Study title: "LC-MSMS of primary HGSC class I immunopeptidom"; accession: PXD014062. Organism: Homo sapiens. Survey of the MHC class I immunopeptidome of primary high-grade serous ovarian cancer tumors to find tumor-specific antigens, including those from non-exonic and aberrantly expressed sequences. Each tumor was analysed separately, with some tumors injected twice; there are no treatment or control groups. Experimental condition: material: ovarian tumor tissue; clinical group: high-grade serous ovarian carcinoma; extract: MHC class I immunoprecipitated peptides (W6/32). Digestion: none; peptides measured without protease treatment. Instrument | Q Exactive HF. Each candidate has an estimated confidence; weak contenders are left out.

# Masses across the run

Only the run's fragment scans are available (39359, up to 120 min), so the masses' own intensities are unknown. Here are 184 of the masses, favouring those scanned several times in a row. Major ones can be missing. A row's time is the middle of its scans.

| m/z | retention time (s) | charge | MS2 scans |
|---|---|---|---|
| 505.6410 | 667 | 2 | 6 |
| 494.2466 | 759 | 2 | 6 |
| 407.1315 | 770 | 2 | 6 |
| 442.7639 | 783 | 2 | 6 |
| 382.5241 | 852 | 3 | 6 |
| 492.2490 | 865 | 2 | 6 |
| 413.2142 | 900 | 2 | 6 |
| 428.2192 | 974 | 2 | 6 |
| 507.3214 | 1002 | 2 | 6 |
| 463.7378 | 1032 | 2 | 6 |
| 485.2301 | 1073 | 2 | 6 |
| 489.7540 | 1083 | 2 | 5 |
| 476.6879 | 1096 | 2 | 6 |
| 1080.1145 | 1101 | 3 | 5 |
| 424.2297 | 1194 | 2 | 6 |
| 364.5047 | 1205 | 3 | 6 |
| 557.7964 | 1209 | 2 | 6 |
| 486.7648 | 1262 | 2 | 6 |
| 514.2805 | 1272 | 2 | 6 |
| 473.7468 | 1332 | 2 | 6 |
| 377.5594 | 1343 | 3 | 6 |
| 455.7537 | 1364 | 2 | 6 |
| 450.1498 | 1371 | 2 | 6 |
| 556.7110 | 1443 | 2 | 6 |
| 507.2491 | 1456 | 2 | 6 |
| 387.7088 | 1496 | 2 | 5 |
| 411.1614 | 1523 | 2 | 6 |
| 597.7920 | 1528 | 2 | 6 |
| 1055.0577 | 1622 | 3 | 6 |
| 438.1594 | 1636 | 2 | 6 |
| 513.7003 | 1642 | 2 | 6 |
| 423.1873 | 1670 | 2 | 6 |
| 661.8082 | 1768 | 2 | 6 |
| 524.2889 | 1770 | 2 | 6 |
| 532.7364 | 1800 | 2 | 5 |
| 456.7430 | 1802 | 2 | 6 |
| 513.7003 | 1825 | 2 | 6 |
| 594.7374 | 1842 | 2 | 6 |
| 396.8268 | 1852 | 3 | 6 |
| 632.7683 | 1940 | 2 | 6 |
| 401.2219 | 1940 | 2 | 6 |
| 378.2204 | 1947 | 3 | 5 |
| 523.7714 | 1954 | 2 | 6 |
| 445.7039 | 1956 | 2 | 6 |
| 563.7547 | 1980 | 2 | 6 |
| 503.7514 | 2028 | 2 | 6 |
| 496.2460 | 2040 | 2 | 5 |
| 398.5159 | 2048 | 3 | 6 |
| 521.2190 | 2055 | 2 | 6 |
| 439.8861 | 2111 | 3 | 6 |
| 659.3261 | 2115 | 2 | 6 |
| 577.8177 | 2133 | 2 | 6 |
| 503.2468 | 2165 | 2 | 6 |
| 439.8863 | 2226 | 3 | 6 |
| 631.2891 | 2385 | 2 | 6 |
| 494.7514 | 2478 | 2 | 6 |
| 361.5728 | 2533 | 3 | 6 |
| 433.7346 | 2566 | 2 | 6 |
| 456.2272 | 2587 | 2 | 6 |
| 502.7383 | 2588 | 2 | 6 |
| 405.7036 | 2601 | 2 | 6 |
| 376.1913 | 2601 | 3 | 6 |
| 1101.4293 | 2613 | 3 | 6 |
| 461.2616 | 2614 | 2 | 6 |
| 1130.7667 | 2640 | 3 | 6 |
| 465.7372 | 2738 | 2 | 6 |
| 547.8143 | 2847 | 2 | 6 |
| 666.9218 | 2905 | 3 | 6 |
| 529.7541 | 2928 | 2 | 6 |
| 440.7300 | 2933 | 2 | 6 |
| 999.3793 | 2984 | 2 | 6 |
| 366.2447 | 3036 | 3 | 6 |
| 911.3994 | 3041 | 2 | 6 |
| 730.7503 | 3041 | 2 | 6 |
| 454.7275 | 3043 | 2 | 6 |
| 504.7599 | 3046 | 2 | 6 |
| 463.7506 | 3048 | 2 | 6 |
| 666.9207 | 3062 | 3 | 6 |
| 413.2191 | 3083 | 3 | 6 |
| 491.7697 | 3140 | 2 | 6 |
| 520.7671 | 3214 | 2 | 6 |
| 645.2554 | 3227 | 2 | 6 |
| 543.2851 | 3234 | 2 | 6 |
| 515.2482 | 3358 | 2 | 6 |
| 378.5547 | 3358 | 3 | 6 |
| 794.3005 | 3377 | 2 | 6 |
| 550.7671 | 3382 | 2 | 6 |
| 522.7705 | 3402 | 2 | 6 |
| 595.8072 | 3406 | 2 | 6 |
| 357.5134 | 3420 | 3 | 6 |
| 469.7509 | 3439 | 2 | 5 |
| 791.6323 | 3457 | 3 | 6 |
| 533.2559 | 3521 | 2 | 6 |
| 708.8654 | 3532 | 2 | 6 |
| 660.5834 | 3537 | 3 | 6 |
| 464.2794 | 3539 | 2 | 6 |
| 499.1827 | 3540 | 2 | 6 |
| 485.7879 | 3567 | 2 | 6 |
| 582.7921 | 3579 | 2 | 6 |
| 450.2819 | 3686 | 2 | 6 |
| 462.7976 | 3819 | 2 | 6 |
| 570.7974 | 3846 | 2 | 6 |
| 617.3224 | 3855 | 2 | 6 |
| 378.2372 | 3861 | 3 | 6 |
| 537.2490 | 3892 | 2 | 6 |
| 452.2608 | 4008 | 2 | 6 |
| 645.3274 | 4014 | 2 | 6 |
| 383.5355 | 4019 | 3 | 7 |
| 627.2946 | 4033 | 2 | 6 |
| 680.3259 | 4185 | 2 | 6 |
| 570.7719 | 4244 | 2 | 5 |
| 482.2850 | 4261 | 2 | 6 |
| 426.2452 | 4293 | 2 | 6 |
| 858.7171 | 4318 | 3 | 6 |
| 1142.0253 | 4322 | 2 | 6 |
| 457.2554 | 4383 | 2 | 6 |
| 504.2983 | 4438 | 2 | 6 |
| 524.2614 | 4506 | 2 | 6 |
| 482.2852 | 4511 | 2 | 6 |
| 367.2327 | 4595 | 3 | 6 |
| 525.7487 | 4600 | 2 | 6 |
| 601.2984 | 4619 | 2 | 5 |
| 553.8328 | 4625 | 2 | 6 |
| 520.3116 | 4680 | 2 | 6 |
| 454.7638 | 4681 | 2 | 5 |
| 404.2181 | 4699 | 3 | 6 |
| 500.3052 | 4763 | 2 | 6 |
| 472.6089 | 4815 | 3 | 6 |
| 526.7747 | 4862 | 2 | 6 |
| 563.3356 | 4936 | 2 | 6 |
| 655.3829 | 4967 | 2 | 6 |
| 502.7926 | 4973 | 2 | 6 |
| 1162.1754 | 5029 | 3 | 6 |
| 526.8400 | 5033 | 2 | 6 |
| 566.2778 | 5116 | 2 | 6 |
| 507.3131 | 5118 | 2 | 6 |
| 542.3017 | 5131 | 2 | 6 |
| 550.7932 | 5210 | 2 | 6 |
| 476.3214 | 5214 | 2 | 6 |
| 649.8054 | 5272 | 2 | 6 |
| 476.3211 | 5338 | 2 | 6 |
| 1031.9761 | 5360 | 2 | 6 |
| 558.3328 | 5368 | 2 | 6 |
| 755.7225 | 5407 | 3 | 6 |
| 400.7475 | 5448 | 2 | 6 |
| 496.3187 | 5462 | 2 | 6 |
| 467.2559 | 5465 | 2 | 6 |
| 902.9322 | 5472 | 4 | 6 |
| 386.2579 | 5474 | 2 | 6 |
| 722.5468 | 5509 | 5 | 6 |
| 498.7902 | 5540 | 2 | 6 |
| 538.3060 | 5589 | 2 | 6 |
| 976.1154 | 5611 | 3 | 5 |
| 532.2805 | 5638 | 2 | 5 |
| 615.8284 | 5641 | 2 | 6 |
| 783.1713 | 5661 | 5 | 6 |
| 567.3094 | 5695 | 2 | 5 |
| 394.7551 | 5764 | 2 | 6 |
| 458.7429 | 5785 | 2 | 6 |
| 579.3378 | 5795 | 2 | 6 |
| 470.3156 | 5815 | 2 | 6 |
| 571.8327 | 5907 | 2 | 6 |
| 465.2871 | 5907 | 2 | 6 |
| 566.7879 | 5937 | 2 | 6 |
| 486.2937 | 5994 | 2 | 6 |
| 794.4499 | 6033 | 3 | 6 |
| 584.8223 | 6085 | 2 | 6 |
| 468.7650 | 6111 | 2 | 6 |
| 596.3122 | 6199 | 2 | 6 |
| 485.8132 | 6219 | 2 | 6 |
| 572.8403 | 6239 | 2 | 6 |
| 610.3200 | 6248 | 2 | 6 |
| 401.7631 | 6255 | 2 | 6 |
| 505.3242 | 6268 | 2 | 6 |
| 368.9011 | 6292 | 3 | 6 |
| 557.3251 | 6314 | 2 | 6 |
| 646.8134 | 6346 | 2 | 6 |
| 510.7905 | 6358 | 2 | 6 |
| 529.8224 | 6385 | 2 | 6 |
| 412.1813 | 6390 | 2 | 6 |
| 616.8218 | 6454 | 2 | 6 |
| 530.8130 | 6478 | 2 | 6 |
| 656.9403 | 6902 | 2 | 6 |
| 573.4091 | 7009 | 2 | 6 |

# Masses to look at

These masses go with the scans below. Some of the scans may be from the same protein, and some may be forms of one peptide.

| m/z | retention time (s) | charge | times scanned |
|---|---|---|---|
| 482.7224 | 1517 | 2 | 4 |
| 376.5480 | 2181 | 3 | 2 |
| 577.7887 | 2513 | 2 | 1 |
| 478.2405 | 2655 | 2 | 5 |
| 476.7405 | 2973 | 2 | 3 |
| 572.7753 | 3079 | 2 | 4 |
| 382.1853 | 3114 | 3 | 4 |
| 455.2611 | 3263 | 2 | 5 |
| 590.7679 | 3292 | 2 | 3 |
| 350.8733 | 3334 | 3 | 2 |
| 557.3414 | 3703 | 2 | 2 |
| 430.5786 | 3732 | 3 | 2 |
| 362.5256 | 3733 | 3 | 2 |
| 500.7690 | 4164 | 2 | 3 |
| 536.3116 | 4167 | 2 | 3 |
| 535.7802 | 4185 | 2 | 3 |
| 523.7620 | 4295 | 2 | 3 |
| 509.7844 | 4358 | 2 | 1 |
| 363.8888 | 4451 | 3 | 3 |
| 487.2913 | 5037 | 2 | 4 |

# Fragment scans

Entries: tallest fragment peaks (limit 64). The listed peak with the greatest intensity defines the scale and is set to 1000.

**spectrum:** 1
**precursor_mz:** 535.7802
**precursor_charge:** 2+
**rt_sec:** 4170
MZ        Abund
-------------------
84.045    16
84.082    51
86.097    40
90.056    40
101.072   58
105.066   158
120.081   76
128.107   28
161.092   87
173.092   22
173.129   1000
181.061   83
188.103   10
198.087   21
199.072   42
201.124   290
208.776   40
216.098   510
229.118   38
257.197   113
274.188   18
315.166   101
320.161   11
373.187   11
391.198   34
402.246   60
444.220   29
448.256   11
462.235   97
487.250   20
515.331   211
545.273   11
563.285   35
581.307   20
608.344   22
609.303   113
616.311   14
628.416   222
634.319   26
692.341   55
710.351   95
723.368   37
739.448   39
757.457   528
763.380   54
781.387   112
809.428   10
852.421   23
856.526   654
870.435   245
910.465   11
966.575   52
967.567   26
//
Candidates, best first: {"TVFDKAFTAA": 0.99}
Source protein: Mucin-16 (MUC16, Q8WXI7)
Fragment assignments: 84.082 is imm(K-NH3); 90.056 is y1; 120.081 is imm(F); 161.092 is y2; 173.129 is a2; 201.124 is b2; 320.161 is int AFT; 391.198 is y4-H2O; 448.256 is int KAFT; 462.235 is y5-H2O; 608.344 is y6; 723.368 is y7; 809.428 is b7; 852.421 is y8-H2O; 870.435 is y8; 910.465 is b8
Likely also present: SQVEILQRV [z=2] - 216.098 is b2; 274.188 is y2; 315.166 is b3; 402.246 is y3; 515.331 is y4; 628.416 is y5; 757.457 is y6; 856.526 is y7

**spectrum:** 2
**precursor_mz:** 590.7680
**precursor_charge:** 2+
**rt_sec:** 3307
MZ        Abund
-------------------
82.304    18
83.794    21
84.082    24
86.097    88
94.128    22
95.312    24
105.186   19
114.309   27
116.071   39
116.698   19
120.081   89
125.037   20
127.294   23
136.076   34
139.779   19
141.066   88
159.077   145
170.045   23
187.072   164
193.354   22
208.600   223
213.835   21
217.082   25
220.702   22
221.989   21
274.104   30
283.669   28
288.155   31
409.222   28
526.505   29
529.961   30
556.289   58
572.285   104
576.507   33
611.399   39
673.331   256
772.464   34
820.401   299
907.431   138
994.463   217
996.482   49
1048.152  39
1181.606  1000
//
Candidates, best first: {"GESSFTYRAY": 0.99}
Source protein: Protein SCAF11 (SCAF11, Q99590)
Fragment assignments: 120.081 is imm(F); 136.076 is imm(Y); 159.077 is a2; 187.072 is b2; 217.082 is int ES; 274.104 is b3; 409.222 is y3; 572.285 is y4; 673.331 is y5; 820.401 is y6; 907.431 is y7; 994.463 is y8

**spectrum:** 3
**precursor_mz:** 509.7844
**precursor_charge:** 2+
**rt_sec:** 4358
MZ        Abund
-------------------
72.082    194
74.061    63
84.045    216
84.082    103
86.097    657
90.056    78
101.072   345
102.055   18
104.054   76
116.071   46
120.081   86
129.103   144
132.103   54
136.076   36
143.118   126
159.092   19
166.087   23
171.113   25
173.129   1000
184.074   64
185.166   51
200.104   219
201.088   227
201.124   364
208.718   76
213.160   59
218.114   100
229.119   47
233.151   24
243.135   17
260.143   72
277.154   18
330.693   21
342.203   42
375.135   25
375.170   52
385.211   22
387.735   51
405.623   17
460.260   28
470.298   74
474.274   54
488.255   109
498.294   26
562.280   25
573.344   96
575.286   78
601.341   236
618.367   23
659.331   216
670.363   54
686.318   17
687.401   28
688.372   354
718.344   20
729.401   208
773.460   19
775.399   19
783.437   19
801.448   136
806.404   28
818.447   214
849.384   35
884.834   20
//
Candidates, best first: {"TVMKDILQA": 0.99}
Source protein: Protein Niban 2 (NIBAN2, Q96TA1)
Fragment assignments: 72.082 is imm(V); 74.061 is a1; 84.045 is imm(Q-NH3); 84.082 is imm(K-NH3); 86.097 is imm(L/I); 90.056 is y1; 101.072 is imm(Q); 104.054 is imm(M); 173.129 is a2; 200.104 is y2-H2O; 201.088 is y2-NH3; 201.124 is b2; 218.114 is y2; 229.119 is int DI; 260.143 is int MK; 342.203 is int DIL; 375.170 is int MKD; 460.260 is b4; 470.298 is int KDIL; 488.255 is int MKDI; 575.286 is b5; 670.363 is b6-H2O; 687.401 is y6; 688.372 is b6; 818.447 is y7

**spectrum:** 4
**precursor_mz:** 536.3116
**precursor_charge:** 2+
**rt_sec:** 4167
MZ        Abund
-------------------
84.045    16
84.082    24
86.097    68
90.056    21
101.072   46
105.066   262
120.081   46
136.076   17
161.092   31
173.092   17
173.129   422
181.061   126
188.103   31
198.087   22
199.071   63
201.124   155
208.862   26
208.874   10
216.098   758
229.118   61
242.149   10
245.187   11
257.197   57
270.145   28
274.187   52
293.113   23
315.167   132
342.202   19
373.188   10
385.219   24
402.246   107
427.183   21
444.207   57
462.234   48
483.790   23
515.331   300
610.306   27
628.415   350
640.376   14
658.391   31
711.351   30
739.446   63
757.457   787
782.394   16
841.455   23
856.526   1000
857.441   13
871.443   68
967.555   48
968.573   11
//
Candidates, best first: {"SQVEILQRV": 0.99}
Source protein: DNA-binding protein inhibitor ID-3 (ID3, Q02535)
Fragment assignments: 84.045 is imm(E-H2O); 86.097 is imm(L/I); 101.072 is imm(Q); 188.103 is a2; 198.087 is b2-H2O; 199.071 is b2-NH3; 201.124 is int VE-CO; 216.098 is b2; 229.118 is int VE; 242.149 is int LQ; 274.187 is y2; 315.167 is b3; 342.202 is int VEI; 385.219 is y3-NH3; 402.246 is y3; 427.183 is b4-NH3; 444.207 is b4; 483.790 is y8-H2O 2+; 515.331 is y4; 628.415 is y5; 739.446 is y6-H2O; 757.457 is y6; 856.526 is y7; 967.555 is y8-NH3

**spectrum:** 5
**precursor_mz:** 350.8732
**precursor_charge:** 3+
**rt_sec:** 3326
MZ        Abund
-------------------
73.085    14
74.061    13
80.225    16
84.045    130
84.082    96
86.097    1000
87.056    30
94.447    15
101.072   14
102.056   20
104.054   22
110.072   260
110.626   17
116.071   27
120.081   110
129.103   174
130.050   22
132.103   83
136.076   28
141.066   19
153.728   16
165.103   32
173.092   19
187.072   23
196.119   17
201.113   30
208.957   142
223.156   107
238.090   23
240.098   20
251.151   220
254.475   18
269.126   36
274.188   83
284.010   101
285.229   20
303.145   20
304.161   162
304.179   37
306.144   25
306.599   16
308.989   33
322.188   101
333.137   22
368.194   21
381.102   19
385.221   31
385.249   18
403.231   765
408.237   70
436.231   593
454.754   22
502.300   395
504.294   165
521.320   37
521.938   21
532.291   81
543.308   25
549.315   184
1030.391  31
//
Candidates, best first: {"HLANIVERV": 0.99}
Source protein: E3 ubiquitin-protein ligase TRIM22 (TRIM22, Q8IYM9)
Fragment assignments: 84.045 is imm(E-H2O); 86.097 is imm(L/I); 87.056 is imm(N); 102.056 is imm(E); 110.072 is imm(H); 223.156 is a2; 251.151 is b2; 274.188 is y2; 304.179 is b3-H2O; 322.188 is b3; 385.221 is y3-H2O; 403.231 is y3; 408.237 is a4; 436.231 is b4; 502.300 is y4; 521.320 is a5; 532.291 is b5-NH3; 549.315 is b5

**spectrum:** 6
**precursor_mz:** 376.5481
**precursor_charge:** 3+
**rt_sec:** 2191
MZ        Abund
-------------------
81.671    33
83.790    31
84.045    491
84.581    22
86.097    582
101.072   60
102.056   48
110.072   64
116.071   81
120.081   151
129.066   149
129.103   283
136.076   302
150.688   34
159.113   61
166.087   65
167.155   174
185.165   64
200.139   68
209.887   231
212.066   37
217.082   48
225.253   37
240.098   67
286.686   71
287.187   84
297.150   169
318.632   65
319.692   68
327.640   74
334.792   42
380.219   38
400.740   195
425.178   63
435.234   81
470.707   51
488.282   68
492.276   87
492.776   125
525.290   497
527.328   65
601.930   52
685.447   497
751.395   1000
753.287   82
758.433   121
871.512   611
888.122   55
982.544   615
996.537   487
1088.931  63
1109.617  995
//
Candidates, best first: {"QQADLQRRL": 0.99}
Source protein: Dynactin subunit 1 (DCTN1, Q14203)
Fragment assignments: 84.045 is imm(Q-NH3); 86.097 is imm(L/I); 101.072 is a1; 240.098 is b2-NH3; 286.686 is y4 2+; 400.740 is y6 2+; 425.178 is b4-H2O; 685.447 is y5; 871.512 is y7; 982.544 is y8-NH3; 996.537 is b8

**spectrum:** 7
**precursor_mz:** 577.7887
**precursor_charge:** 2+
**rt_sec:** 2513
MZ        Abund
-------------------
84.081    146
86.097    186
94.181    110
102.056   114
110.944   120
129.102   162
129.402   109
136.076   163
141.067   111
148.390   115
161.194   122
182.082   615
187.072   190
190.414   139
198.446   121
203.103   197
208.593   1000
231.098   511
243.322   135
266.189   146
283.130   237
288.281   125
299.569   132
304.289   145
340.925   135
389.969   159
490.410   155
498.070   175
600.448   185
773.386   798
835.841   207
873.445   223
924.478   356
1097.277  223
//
Candidates, best first: {"TEVSRAEVTY": 0.90}
Source protein: Mucin-16 (MUC16, Q8WXI7)
Fragment assignments: 102.056 is imm(E); 136.076 is imm(Y); 182.082 is y1; 203.103 is a2; 231.098 is b2; 283.130 is y2; 773.386 is b7; 924.478 is y8

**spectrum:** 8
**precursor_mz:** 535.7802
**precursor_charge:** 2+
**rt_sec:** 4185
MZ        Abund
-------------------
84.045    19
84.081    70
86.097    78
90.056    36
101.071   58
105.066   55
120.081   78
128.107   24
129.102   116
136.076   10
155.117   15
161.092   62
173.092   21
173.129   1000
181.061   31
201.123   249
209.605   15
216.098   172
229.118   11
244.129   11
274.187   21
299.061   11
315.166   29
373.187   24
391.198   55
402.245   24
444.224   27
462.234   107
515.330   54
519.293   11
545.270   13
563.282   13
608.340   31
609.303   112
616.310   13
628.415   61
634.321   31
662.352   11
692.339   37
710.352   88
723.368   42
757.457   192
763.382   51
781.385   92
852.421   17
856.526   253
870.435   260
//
Same precursor as scan 1 and at about the same time. Recurring here: that scan's b2, y1, y2, y6, y7 and y8.
Candidates, best first: {"TVFDKAFTAA": 0.99}
Source protein: Mucin-16 (MUC16, Q8WXI7)
Fragment assignments: 84.081 is imm(K-NH3); 90.056 is y1; 120.081 is imm(F); 161.092 is y2; 173.092 is int TA; 173.129 is a2; 201.123 is b2; 244.129 is y3-H2O; 391.198 is y4-H2O; 462.234 is y5-H2O; 608.340 is y6; 662.352 is b6; 723.368 is y7; 852.421 is y8-H2O; 870.435 is y8
Likely also present: SQVEILQRV [z=2] - 216.098 is b2; 274.187 is y2; 315.166 is b3; 402.245 is y3; 515.330 is y4; 628.415 is y5; 757.457 is y6; 856.526 is y7

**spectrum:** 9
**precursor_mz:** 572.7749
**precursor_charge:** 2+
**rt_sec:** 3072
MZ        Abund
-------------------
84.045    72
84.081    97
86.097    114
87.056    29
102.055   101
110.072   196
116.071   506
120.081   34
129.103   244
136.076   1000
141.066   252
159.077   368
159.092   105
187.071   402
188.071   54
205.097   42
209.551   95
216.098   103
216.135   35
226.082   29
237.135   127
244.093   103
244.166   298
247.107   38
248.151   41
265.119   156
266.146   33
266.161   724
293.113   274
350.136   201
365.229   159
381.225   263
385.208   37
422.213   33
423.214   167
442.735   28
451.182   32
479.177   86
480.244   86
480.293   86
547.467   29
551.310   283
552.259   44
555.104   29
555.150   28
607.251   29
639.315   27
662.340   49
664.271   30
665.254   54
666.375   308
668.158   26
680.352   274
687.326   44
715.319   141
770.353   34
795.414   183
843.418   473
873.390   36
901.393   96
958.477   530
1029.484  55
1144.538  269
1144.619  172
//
Candidates, best first: {"GEYEWVHKP": 0.99}
Source protein: Ribosome production factor 1 (RPF1, Q9H9Y2)
Fragment assignments: 84.045 is imm(E-H2O); 84.081 is imm(K-NH3); 102.055 is imm(E); 110.072 is imm(H); 116.071 is y1; 136.076 is imm(Y); 159.077 is a2; 159.092 is imm(W); 187.071 is b2; 237.135 is int VH; 244.166 is y2; 265.119 is int EY-CO; 266.161 is int HK; 293.113 is int EY; 350.136 is b3; 365.229 is int VHK; 381.225 is y3; 423.214 is int WVH; 451.182 is a4; 479.177 is b4; 480.293 is y4; 551.310 is int WVHK; 552.259 is int EWVH; 665.254 is b5; 666.375 is y5; 795.414 is y6; 873.390 is a7; 901.393 is b7; 958.477 is y7; 1029.484 is b8; 1144.538 is p

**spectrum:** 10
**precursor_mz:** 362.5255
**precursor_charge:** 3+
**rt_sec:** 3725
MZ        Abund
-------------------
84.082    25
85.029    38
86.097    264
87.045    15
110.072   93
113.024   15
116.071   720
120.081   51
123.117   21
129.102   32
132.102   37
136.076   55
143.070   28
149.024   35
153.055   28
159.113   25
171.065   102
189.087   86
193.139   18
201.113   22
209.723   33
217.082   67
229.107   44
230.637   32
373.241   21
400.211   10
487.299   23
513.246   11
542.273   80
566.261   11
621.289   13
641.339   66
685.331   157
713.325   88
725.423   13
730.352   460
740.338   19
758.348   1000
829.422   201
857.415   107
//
Candidates, best first: {"SEKEFHVLP": 0.98}
Source protein: Protein odr-4 homolog (ODR4, Q5SWX8)
Fragment assignments: 84.082 is imm(K-NH3); 86.097 is imm(L/I); 110.072 is imm(H); 116.071 is y1; 120.081 is imm(F); 189.087 is a2; 217.082 is b2; 513.246 is int EFHV; 542.273 is int KEFH; 621.289 is b5; 730.352 is a6; 740.338 is b6-H2O; 758.348 is b6; 829.422 is a7; 857.415 is b7

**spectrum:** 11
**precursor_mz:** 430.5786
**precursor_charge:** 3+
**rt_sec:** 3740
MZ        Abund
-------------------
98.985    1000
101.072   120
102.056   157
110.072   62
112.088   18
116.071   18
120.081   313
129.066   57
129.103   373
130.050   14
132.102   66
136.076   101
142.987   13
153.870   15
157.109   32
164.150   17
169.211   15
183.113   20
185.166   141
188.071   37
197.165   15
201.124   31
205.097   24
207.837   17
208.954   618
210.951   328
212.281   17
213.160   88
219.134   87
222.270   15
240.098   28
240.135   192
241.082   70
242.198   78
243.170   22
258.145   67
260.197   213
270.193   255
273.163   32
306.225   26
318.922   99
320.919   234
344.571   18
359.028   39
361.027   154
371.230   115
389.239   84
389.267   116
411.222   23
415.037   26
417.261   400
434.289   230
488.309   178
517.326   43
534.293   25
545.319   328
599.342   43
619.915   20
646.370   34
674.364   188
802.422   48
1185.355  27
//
Candidates, best first: {"RIFQEQVEKL": 0.99}
Source protein: COUP transcription factor 2 (NR2F2, P24468) (or a close relative)
Fragment assignments: 101.072 is imm(Q); 102.056 is imm(E); 112.088 is imm(R-NH3); 120.081 is imm(F); 132.102 is y1; 242.198 is a2; 243.170 is y2-NH3; 260.197 is y2; 270.193 is b2; 273.163 is b4 2+; 371.230 is y3-H2O; 389.239 is y3; 389.267 is a3; 417.261 is b3; 488.309 is y4; 517.326 is a4; 545.319 is b4; 599.342 is y5-NH3; 646.370 is a5; 674.364 is b5; 802.422 is b6

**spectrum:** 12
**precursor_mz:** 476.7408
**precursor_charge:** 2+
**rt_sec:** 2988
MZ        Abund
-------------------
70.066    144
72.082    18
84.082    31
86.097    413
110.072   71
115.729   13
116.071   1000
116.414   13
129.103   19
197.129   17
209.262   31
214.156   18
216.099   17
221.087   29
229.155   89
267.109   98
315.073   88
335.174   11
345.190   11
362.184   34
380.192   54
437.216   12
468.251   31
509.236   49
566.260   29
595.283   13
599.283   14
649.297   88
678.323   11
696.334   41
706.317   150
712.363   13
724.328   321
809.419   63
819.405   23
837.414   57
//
Candidates, best first: {"HEIEGTGLP": 0.99}
Source protein: Protein Niban 2 (NIBAN2, Q96TA1)
Fragment assignments: 70.066 is imm(P); 86.097 is imm(L/I); 110.072 is imm(H); 116.071 is y1; 216.099 is int GTG; 229.155 is y2; 267.109 is b2; 362.184 is b3-H2O; 380.192 is b3; 509.236 is b4; 566.260 is b5; 649.297 is b6-H2O; 696.334 is a7; 706.317 is b7-H2O; 724.328 is b7; 809.419 is a8; 819.405 is b8-H2O; 837.414 is b8

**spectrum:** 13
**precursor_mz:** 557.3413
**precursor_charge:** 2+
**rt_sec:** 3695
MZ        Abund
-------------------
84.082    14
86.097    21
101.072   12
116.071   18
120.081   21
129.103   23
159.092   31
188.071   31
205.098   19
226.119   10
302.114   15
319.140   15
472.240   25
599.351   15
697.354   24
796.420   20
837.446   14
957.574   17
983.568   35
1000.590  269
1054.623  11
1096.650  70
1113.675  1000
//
Candidates, best first: unidentified

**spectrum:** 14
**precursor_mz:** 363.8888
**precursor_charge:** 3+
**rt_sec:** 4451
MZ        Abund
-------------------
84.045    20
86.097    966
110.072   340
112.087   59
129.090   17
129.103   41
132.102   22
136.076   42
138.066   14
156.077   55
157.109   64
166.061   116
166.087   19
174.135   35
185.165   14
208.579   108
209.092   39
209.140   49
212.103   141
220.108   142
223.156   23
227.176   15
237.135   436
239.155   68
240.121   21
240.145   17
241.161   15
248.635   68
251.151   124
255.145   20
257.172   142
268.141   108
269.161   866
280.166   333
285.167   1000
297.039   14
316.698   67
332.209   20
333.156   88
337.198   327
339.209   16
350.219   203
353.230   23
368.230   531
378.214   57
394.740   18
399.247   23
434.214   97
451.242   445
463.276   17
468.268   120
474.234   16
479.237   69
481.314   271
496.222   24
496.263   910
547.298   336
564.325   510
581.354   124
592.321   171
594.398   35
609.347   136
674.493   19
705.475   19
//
Candidates, best first: {"RQPNILVHL": 0.99}
Source protein: Mucin-16 (MUC16, Q8WXI7)
Fragment assignments: 84.045 is imm(Q-NH3); 86.097 is imm(L/I); 110.072 is imm(H); 112.087 is imm(R-NH3); 132.102 is y1; 209.140 is int VH-CO; 212.103 is int PN; 227.176 is int IL; 237.135 is int VH; 240.121 is b4-NH3 2+; 241.161 is y4 2+; 248.635 is b4 2+; 251.151 is y2-H2O; 257.172 is a2; 268.141 is b2-NH3; 269.161 is y2; 285.167 is b2; 350.219 is y3-H2O; 368.230 is y3; 394.740 is y7-NH3 2+; 468.268 is a4; 479.237 is b4-NH3; 481.314 is y4; 496.263 is b4; 581.354 is a5; 592.321 is b5-NH3; 594.398 is y5; 609.347 is b5

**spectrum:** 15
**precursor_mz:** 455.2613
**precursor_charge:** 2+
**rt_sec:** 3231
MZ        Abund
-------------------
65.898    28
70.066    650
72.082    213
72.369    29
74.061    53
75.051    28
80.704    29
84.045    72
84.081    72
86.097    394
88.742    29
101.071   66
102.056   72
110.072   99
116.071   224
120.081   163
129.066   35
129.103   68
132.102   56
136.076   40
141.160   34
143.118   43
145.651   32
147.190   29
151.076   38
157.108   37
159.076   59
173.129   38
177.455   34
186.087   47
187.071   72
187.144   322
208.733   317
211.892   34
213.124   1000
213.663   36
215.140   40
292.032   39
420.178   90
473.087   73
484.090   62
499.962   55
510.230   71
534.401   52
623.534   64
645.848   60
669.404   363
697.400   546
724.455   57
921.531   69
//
Candidates, best first: unknown

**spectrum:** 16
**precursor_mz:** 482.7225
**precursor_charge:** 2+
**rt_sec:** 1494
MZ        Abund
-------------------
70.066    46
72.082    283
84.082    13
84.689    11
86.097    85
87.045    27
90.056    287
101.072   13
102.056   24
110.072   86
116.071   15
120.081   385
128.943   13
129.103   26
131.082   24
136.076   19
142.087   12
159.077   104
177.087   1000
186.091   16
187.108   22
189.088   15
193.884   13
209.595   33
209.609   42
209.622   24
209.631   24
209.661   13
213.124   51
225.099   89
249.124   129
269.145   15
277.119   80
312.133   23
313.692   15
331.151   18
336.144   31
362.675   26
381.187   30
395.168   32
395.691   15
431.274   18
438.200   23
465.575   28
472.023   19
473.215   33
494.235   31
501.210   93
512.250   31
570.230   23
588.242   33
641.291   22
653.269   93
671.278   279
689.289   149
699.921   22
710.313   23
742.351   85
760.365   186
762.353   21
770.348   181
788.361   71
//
Candidates, best first: {"FESHSTVSA": 0.99}
Source protein: Mucin-16 (MUC16, Q8WXI7)
Fragment assignments: 72.082 is imm(V); 90.056 is y1; 102.056 is imm(E); 110.072 is imm(H); 120.081 is imm(F); 159.077 is y2-H2O; 177.087 is y2; 187.108 is int VS; 189.088 is int ST; 225.099 is int SH; 249.124 is a2; 277.119 is b2; 312.133 is int SHS; 336.144 is b6-H2O 2+; 438.200 is b8 2+; 473.215 is a4; 501.210 is b4; 570.230 is b5-H2O; 588.242 is b5; 671.278 is b6-H2O; 689.289 is b6; 760.365 is a7; 770.348 is b7-H2O; 788.361 is b7

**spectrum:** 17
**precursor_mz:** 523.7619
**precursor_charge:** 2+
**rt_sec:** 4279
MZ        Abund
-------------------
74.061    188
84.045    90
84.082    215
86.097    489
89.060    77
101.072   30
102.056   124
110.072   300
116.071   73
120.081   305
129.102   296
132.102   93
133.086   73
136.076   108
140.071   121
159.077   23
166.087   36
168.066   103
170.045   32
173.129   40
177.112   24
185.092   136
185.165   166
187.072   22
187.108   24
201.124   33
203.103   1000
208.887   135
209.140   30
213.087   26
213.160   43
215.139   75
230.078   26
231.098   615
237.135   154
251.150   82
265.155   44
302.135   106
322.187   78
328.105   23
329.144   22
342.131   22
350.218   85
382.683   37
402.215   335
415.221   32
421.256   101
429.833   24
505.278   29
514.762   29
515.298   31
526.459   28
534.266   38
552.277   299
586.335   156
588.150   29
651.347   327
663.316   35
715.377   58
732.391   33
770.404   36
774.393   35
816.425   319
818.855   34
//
Candidates, best first: {"TETEAIHVF": 0.99}
Source protein: Mucin-16 (MUC16, Q8WXI7)
Fragment assignments: 74.061 is a1; 84.045 is imm(E-H2O); 86.097 is imm(L/I); 102.056 is imm(E); 110.072 is imm(H); 120.081 is imm(F); 166.087 is y1; 203.103 is a2; 209.140 is int HV-CO; 213.087 is b2-H2O; 231.098 is b2; 237.135 is int HV; 251.150 is int IH; 265.155 is y2; 302.135 is int TEA; 322.187 is int AIH; 350.218 is int IHV; 382.683 is b7-H2O 2+; 402.215 is y3; 415.221 is int TEAI; 421.256 is int AIHV; 515.298 is y4; 586.335 is y5; 715.377 is y6; 816.425 is y7

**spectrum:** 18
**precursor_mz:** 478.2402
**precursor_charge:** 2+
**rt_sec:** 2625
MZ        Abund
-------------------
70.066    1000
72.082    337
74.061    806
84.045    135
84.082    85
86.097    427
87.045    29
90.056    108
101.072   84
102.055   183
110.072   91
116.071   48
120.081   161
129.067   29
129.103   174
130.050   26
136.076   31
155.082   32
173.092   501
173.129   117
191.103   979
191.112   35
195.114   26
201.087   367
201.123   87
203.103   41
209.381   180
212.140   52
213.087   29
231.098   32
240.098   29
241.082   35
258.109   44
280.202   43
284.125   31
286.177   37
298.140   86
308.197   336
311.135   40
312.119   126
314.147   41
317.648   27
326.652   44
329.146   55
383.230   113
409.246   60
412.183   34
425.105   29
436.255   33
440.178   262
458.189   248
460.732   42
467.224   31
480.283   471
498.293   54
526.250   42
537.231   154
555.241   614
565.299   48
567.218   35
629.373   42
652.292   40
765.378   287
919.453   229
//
Candidates, best first: {"QEAEPPLTA": 0.99}
Source protein: E3 ubiquitin-protein ligase TRIM33 (TRIM33, Q9UPN9)
Fragment assignments: 70.066 is imm(P); 74.061 is imm(T); 84.045 is imm(E-H2O); 86.097 is imm(L/I); 90.056 is y1; 101.072 is a1; 102.055 is imm(E); 173.092 is y2-H2O; 191.103 is y2; 195.114 is int PP; 201.087 is int EA; 240.098 is b2-H2O; 241.082 is b2-NH3; 258.109 is b2; 286.177 is y3-H2O; 298.140 is int AEP; 308.197 is int PPL; 311.135 is b3-H2O; 312.119 is b3-NH3; 329.146 is b3; 383.230 is y4-H2O; 409.246 is int PPLT; 440.178 is b4-H2O; 458.189 is b4; 480.283 is y5-H2O; 498.293 is y5; 537.231 is b5-H2O; 555.241 is b5; 652.292 is b6; 765.378 is b7

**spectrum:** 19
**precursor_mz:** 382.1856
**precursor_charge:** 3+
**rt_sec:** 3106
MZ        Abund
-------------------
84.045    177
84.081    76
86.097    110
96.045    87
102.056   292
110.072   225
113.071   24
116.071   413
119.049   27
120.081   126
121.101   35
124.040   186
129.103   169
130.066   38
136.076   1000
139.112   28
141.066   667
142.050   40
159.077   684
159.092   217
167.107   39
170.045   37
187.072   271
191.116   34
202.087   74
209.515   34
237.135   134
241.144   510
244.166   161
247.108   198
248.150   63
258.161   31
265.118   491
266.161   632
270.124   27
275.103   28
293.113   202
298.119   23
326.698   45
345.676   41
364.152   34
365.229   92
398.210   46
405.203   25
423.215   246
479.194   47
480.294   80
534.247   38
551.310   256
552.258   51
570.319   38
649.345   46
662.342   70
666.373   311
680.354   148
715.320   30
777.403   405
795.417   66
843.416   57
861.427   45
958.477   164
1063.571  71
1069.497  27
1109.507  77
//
Same neutral mass as scan 9, in a different charge state. Shared peaks include scan 9's b2, y1, y2, y4, y5, y6 and y7.
Candidates, best first: {"GEYEWVHKP": 0.99}
Source protein: Ribosome production factor 1 (RPF1, Q9H9Y2)
Fragment assignments: 84.045 is imm(E-H2O); 84.081 is imm(K-NH3); 102.056 is imm(E); 110.072 is imm(H); 116.071 is y1; 136.076 is imm(Y); 159.077 is a2; 159.092 is imm(W); 187.072 is b2; 191.116 is y3 2+; 237.135 is int VH; 244.166 is y2; 265.118 is int EY-CO; 266.161 is int HK; 275.103 is int EY-H2O; 293.113 is int EY; 365.229 is int VHK; 398.210 is y6 2+; 423.215 is int WVH; 479.194 is int YEW; 480.294 is y4; 551.310 is int WVHK; 552.258 is int EWVH; 649.345 is y5-NH3; 666.373 is y5; 777.403 is y6-H2O; 795.417 is y6; 958.477 is y7

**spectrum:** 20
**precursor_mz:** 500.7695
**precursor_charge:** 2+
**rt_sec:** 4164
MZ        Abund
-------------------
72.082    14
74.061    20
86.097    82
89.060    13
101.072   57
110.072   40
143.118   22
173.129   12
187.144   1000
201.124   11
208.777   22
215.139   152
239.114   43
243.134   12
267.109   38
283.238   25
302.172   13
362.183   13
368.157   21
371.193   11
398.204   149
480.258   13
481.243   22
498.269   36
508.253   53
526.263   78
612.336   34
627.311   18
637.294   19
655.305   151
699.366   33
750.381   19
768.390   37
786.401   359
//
Candidates, best first: {"TISSLTHEL": 0.99}
Source protein: Mucin-16 (MUC16, Q8WXI7)
Fragment assignments: 74.061 is a1; 86.097 is imm(L/I); 110.072 is imm(H); 173.129 is int IS-CO; 187.144 is a2; 201.124 is int IS; 215.139 is b2; 239.114 is int TH; 243.134 is y2-H2O; 267.109 is int HE; 302.172 is b3; 368.157 is int THE; 371.193 is b4-H2O; 398.204 is y3; 481.243 is y4-H2O; 612.336 is y5; 699.366 is y6; 768.390 is y7-H2O; 786.401 is y7

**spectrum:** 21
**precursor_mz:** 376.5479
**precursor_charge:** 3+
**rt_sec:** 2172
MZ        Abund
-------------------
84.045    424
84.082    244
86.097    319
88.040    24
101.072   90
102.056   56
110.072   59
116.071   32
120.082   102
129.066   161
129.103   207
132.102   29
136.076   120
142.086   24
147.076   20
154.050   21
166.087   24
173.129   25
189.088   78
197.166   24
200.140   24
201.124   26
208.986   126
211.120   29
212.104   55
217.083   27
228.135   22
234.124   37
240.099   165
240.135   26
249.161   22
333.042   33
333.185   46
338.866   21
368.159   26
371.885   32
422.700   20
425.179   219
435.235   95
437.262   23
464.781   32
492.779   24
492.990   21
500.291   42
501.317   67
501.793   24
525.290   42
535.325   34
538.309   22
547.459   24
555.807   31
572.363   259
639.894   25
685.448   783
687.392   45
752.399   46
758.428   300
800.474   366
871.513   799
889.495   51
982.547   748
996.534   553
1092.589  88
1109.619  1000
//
Same precursor as scan 6 and at about the same time. Recurring here: scan 6's b8, y5 and y7.
Candidates, best first: {"QQADLQRRL": 0.99}
Source protein: Dynactin subunit 1 (DCTN1, Q14203)
Fragment assignments: 84.045 is imm(Q-NH3); 86.097 is imm(L/I); 88.040 is imm(D); 101.072 is a1; 132.102 is y1; 240.099 is b2-NH3; 425.179 is b4-H2O; 500.291 is y8 2+; 572.363 is y4; 685.448 is y5; 800.474 is y6; 871.513 is y7; 982.547 is y8-NH3; 996.534 is b8

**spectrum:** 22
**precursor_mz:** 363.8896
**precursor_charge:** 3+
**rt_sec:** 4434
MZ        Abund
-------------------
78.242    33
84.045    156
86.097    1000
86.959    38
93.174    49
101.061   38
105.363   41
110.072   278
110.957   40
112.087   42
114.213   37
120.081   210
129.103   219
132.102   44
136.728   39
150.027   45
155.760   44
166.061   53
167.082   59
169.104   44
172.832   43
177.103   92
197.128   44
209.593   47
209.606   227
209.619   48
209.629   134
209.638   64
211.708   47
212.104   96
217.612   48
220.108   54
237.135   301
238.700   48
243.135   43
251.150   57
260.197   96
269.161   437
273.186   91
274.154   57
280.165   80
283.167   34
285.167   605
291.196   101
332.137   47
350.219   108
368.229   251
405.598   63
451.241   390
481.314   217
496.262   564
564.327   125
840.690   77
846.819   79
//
Same precursor as scan 14 and at about the same time. The peaks in common include that scan's b2, b4, y1, y2, y3 and y4.
Candidates, best first: {"RQPNILVHL": 0.99}
Source protein: Mucin-16 (MUC16, Q8WXI7)
Fragment assignments: 84.045 is imm(Q-NH3); 86.097 is imm(L/I); 110.072 is imm(H); 112.087 is imm(R-NH3); 132.102 is y1; 212.104 is int PN; 237.135 is int VH; 251.150 is y2-H2O; 269.161 is y2; 285.167 is b2; 350.219 is y3-H2O; 368.229 is y3; 481.314 is y4; 496.262 is b4

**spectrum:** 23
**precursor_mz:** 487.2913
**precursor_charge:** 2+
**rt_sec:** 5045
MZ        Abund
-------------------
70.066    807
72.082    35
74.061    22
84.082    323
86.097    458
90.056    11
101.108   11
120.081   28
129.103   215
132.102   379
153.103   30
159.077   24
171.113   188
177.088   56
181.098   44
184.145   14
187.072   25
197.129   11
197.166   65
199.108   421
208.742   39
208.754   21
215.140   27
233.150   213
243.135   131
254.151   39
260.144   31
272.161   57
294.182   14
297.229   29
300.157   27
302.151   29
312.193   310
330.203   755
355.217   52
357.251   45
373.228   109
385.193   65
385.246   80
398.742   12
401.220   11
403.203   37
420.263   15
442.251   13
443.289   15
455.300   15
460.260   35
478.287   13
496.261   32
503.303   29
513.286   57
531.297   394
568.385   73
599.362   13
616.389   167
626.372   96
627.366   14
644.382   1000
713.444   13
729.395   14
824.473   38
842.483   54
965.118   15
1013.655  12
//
Candidates, best first: {"KMISAIPTL": 0.99}
Source protein: Mucin-16 (MUC16, Q8WXI7)
Fragment assignments: 70.066 is imm(P); 74.061 is imm(T); 84.082 is imm(K-NH3); 86.097 is imm(L/I); 101.108 is a1; 132.102 is y1; 159.077 is int SA; 171.113 is int PT-CO; 181.098 is int PT-H2O; 199.108 is int PT; 215.140 is y2-H2O; 233.150 is y2; 254.151 is int ISA-H2O; 260.144 is b2; 272.161 is int ISA; 312.193 is y3-H2O; 330.203 is y3; 355.217 is b3-H2O; 373.228 is b3; 385.246 is int ISAI; 403.203 is int MISA; 442.251 is b4-H2O; 443.289 is y4; 460.260 is b4; 478.287 is p-H2O 2+; 503.303 is a5; 513.286 is b5-H2O; 531.297 is b5; 616.389 is a6; 626.372 is b6-H2O; 644.382 is b6; 824.473 is b8-H2O; 842.483 is b8

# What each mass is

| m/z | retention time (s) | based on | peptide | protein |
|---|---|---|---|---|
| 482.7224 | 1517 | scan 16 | FESHSTVSA | MUC16 |
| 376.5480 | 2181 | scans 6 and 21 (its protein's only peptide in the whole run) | QQADLQRRL | DCTN1 (rests on one peptide) |
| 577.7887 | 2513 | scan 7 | TEVSRAEVTY | MUC16 |
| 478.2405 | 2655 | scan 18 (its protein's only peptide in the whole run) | QEAEPPLTA | TRIM33 (rests on one peptide) |
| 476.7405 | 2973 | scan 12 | HEIEGTGLP | NIBAN2 |
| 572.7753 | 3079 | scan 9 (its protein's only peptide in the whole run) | GEYEWVHKP | RPF1 (rests on one peptide) |
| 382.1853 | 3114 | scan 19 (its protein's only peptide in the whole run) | GEYEWVHKP | RPF1 (rests on one peptide) |
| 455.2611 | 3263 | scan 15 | unknown | - |
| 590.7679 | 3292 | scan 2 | GESSFTYRAY | SCAF11 |
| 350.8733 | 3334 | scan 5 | HLANIVERV | TRIM22 |
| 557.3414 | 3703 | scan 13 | unknown | - |
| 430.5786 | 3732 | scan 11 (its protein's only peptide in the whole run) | RIFQEQVEKL | NR2F2 (or a close relative) (rests on one peptide) |
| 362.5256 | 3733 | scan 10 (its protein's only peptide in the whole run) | SEKEFHVLP | ODR4 (rests on one peptide) |
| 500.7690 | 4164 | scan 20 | TISSLTHEL | MUC16 |
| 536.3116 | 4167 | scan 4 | SQVEILQRV | ID3 |
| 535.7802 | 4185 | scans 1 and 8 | TVFDKAFTAA | MUC16 |
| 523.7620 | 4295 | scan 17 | TETEAIHVF | MUC16 |
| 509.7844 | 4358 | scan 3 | TVMKDILQA | NIBAN2 |
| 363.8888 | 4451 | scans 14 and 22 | RQPNILVHL | MUC16 |
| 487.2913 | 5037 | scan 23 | KMISAIPTL | MUC16 |

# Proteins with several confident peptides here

- Scans 1, 7, 8, 14, 16, 17, 20, 22 and 23: 7 peptides of Mucin-16 (MUC16, Q8WXI7). These scans cover residues 2276-2284, 3063-3071, 4842-4850, 6106-6115, 6385-6394, 9507-9515 and 11190-11198 of its 14507 residues.
- Scans 3 and 12: 2 peptides of Protein Niban 2 (NIBAN2, Q96TA1). These scans cover residues 46-54 and 544-552 of its 746 residues.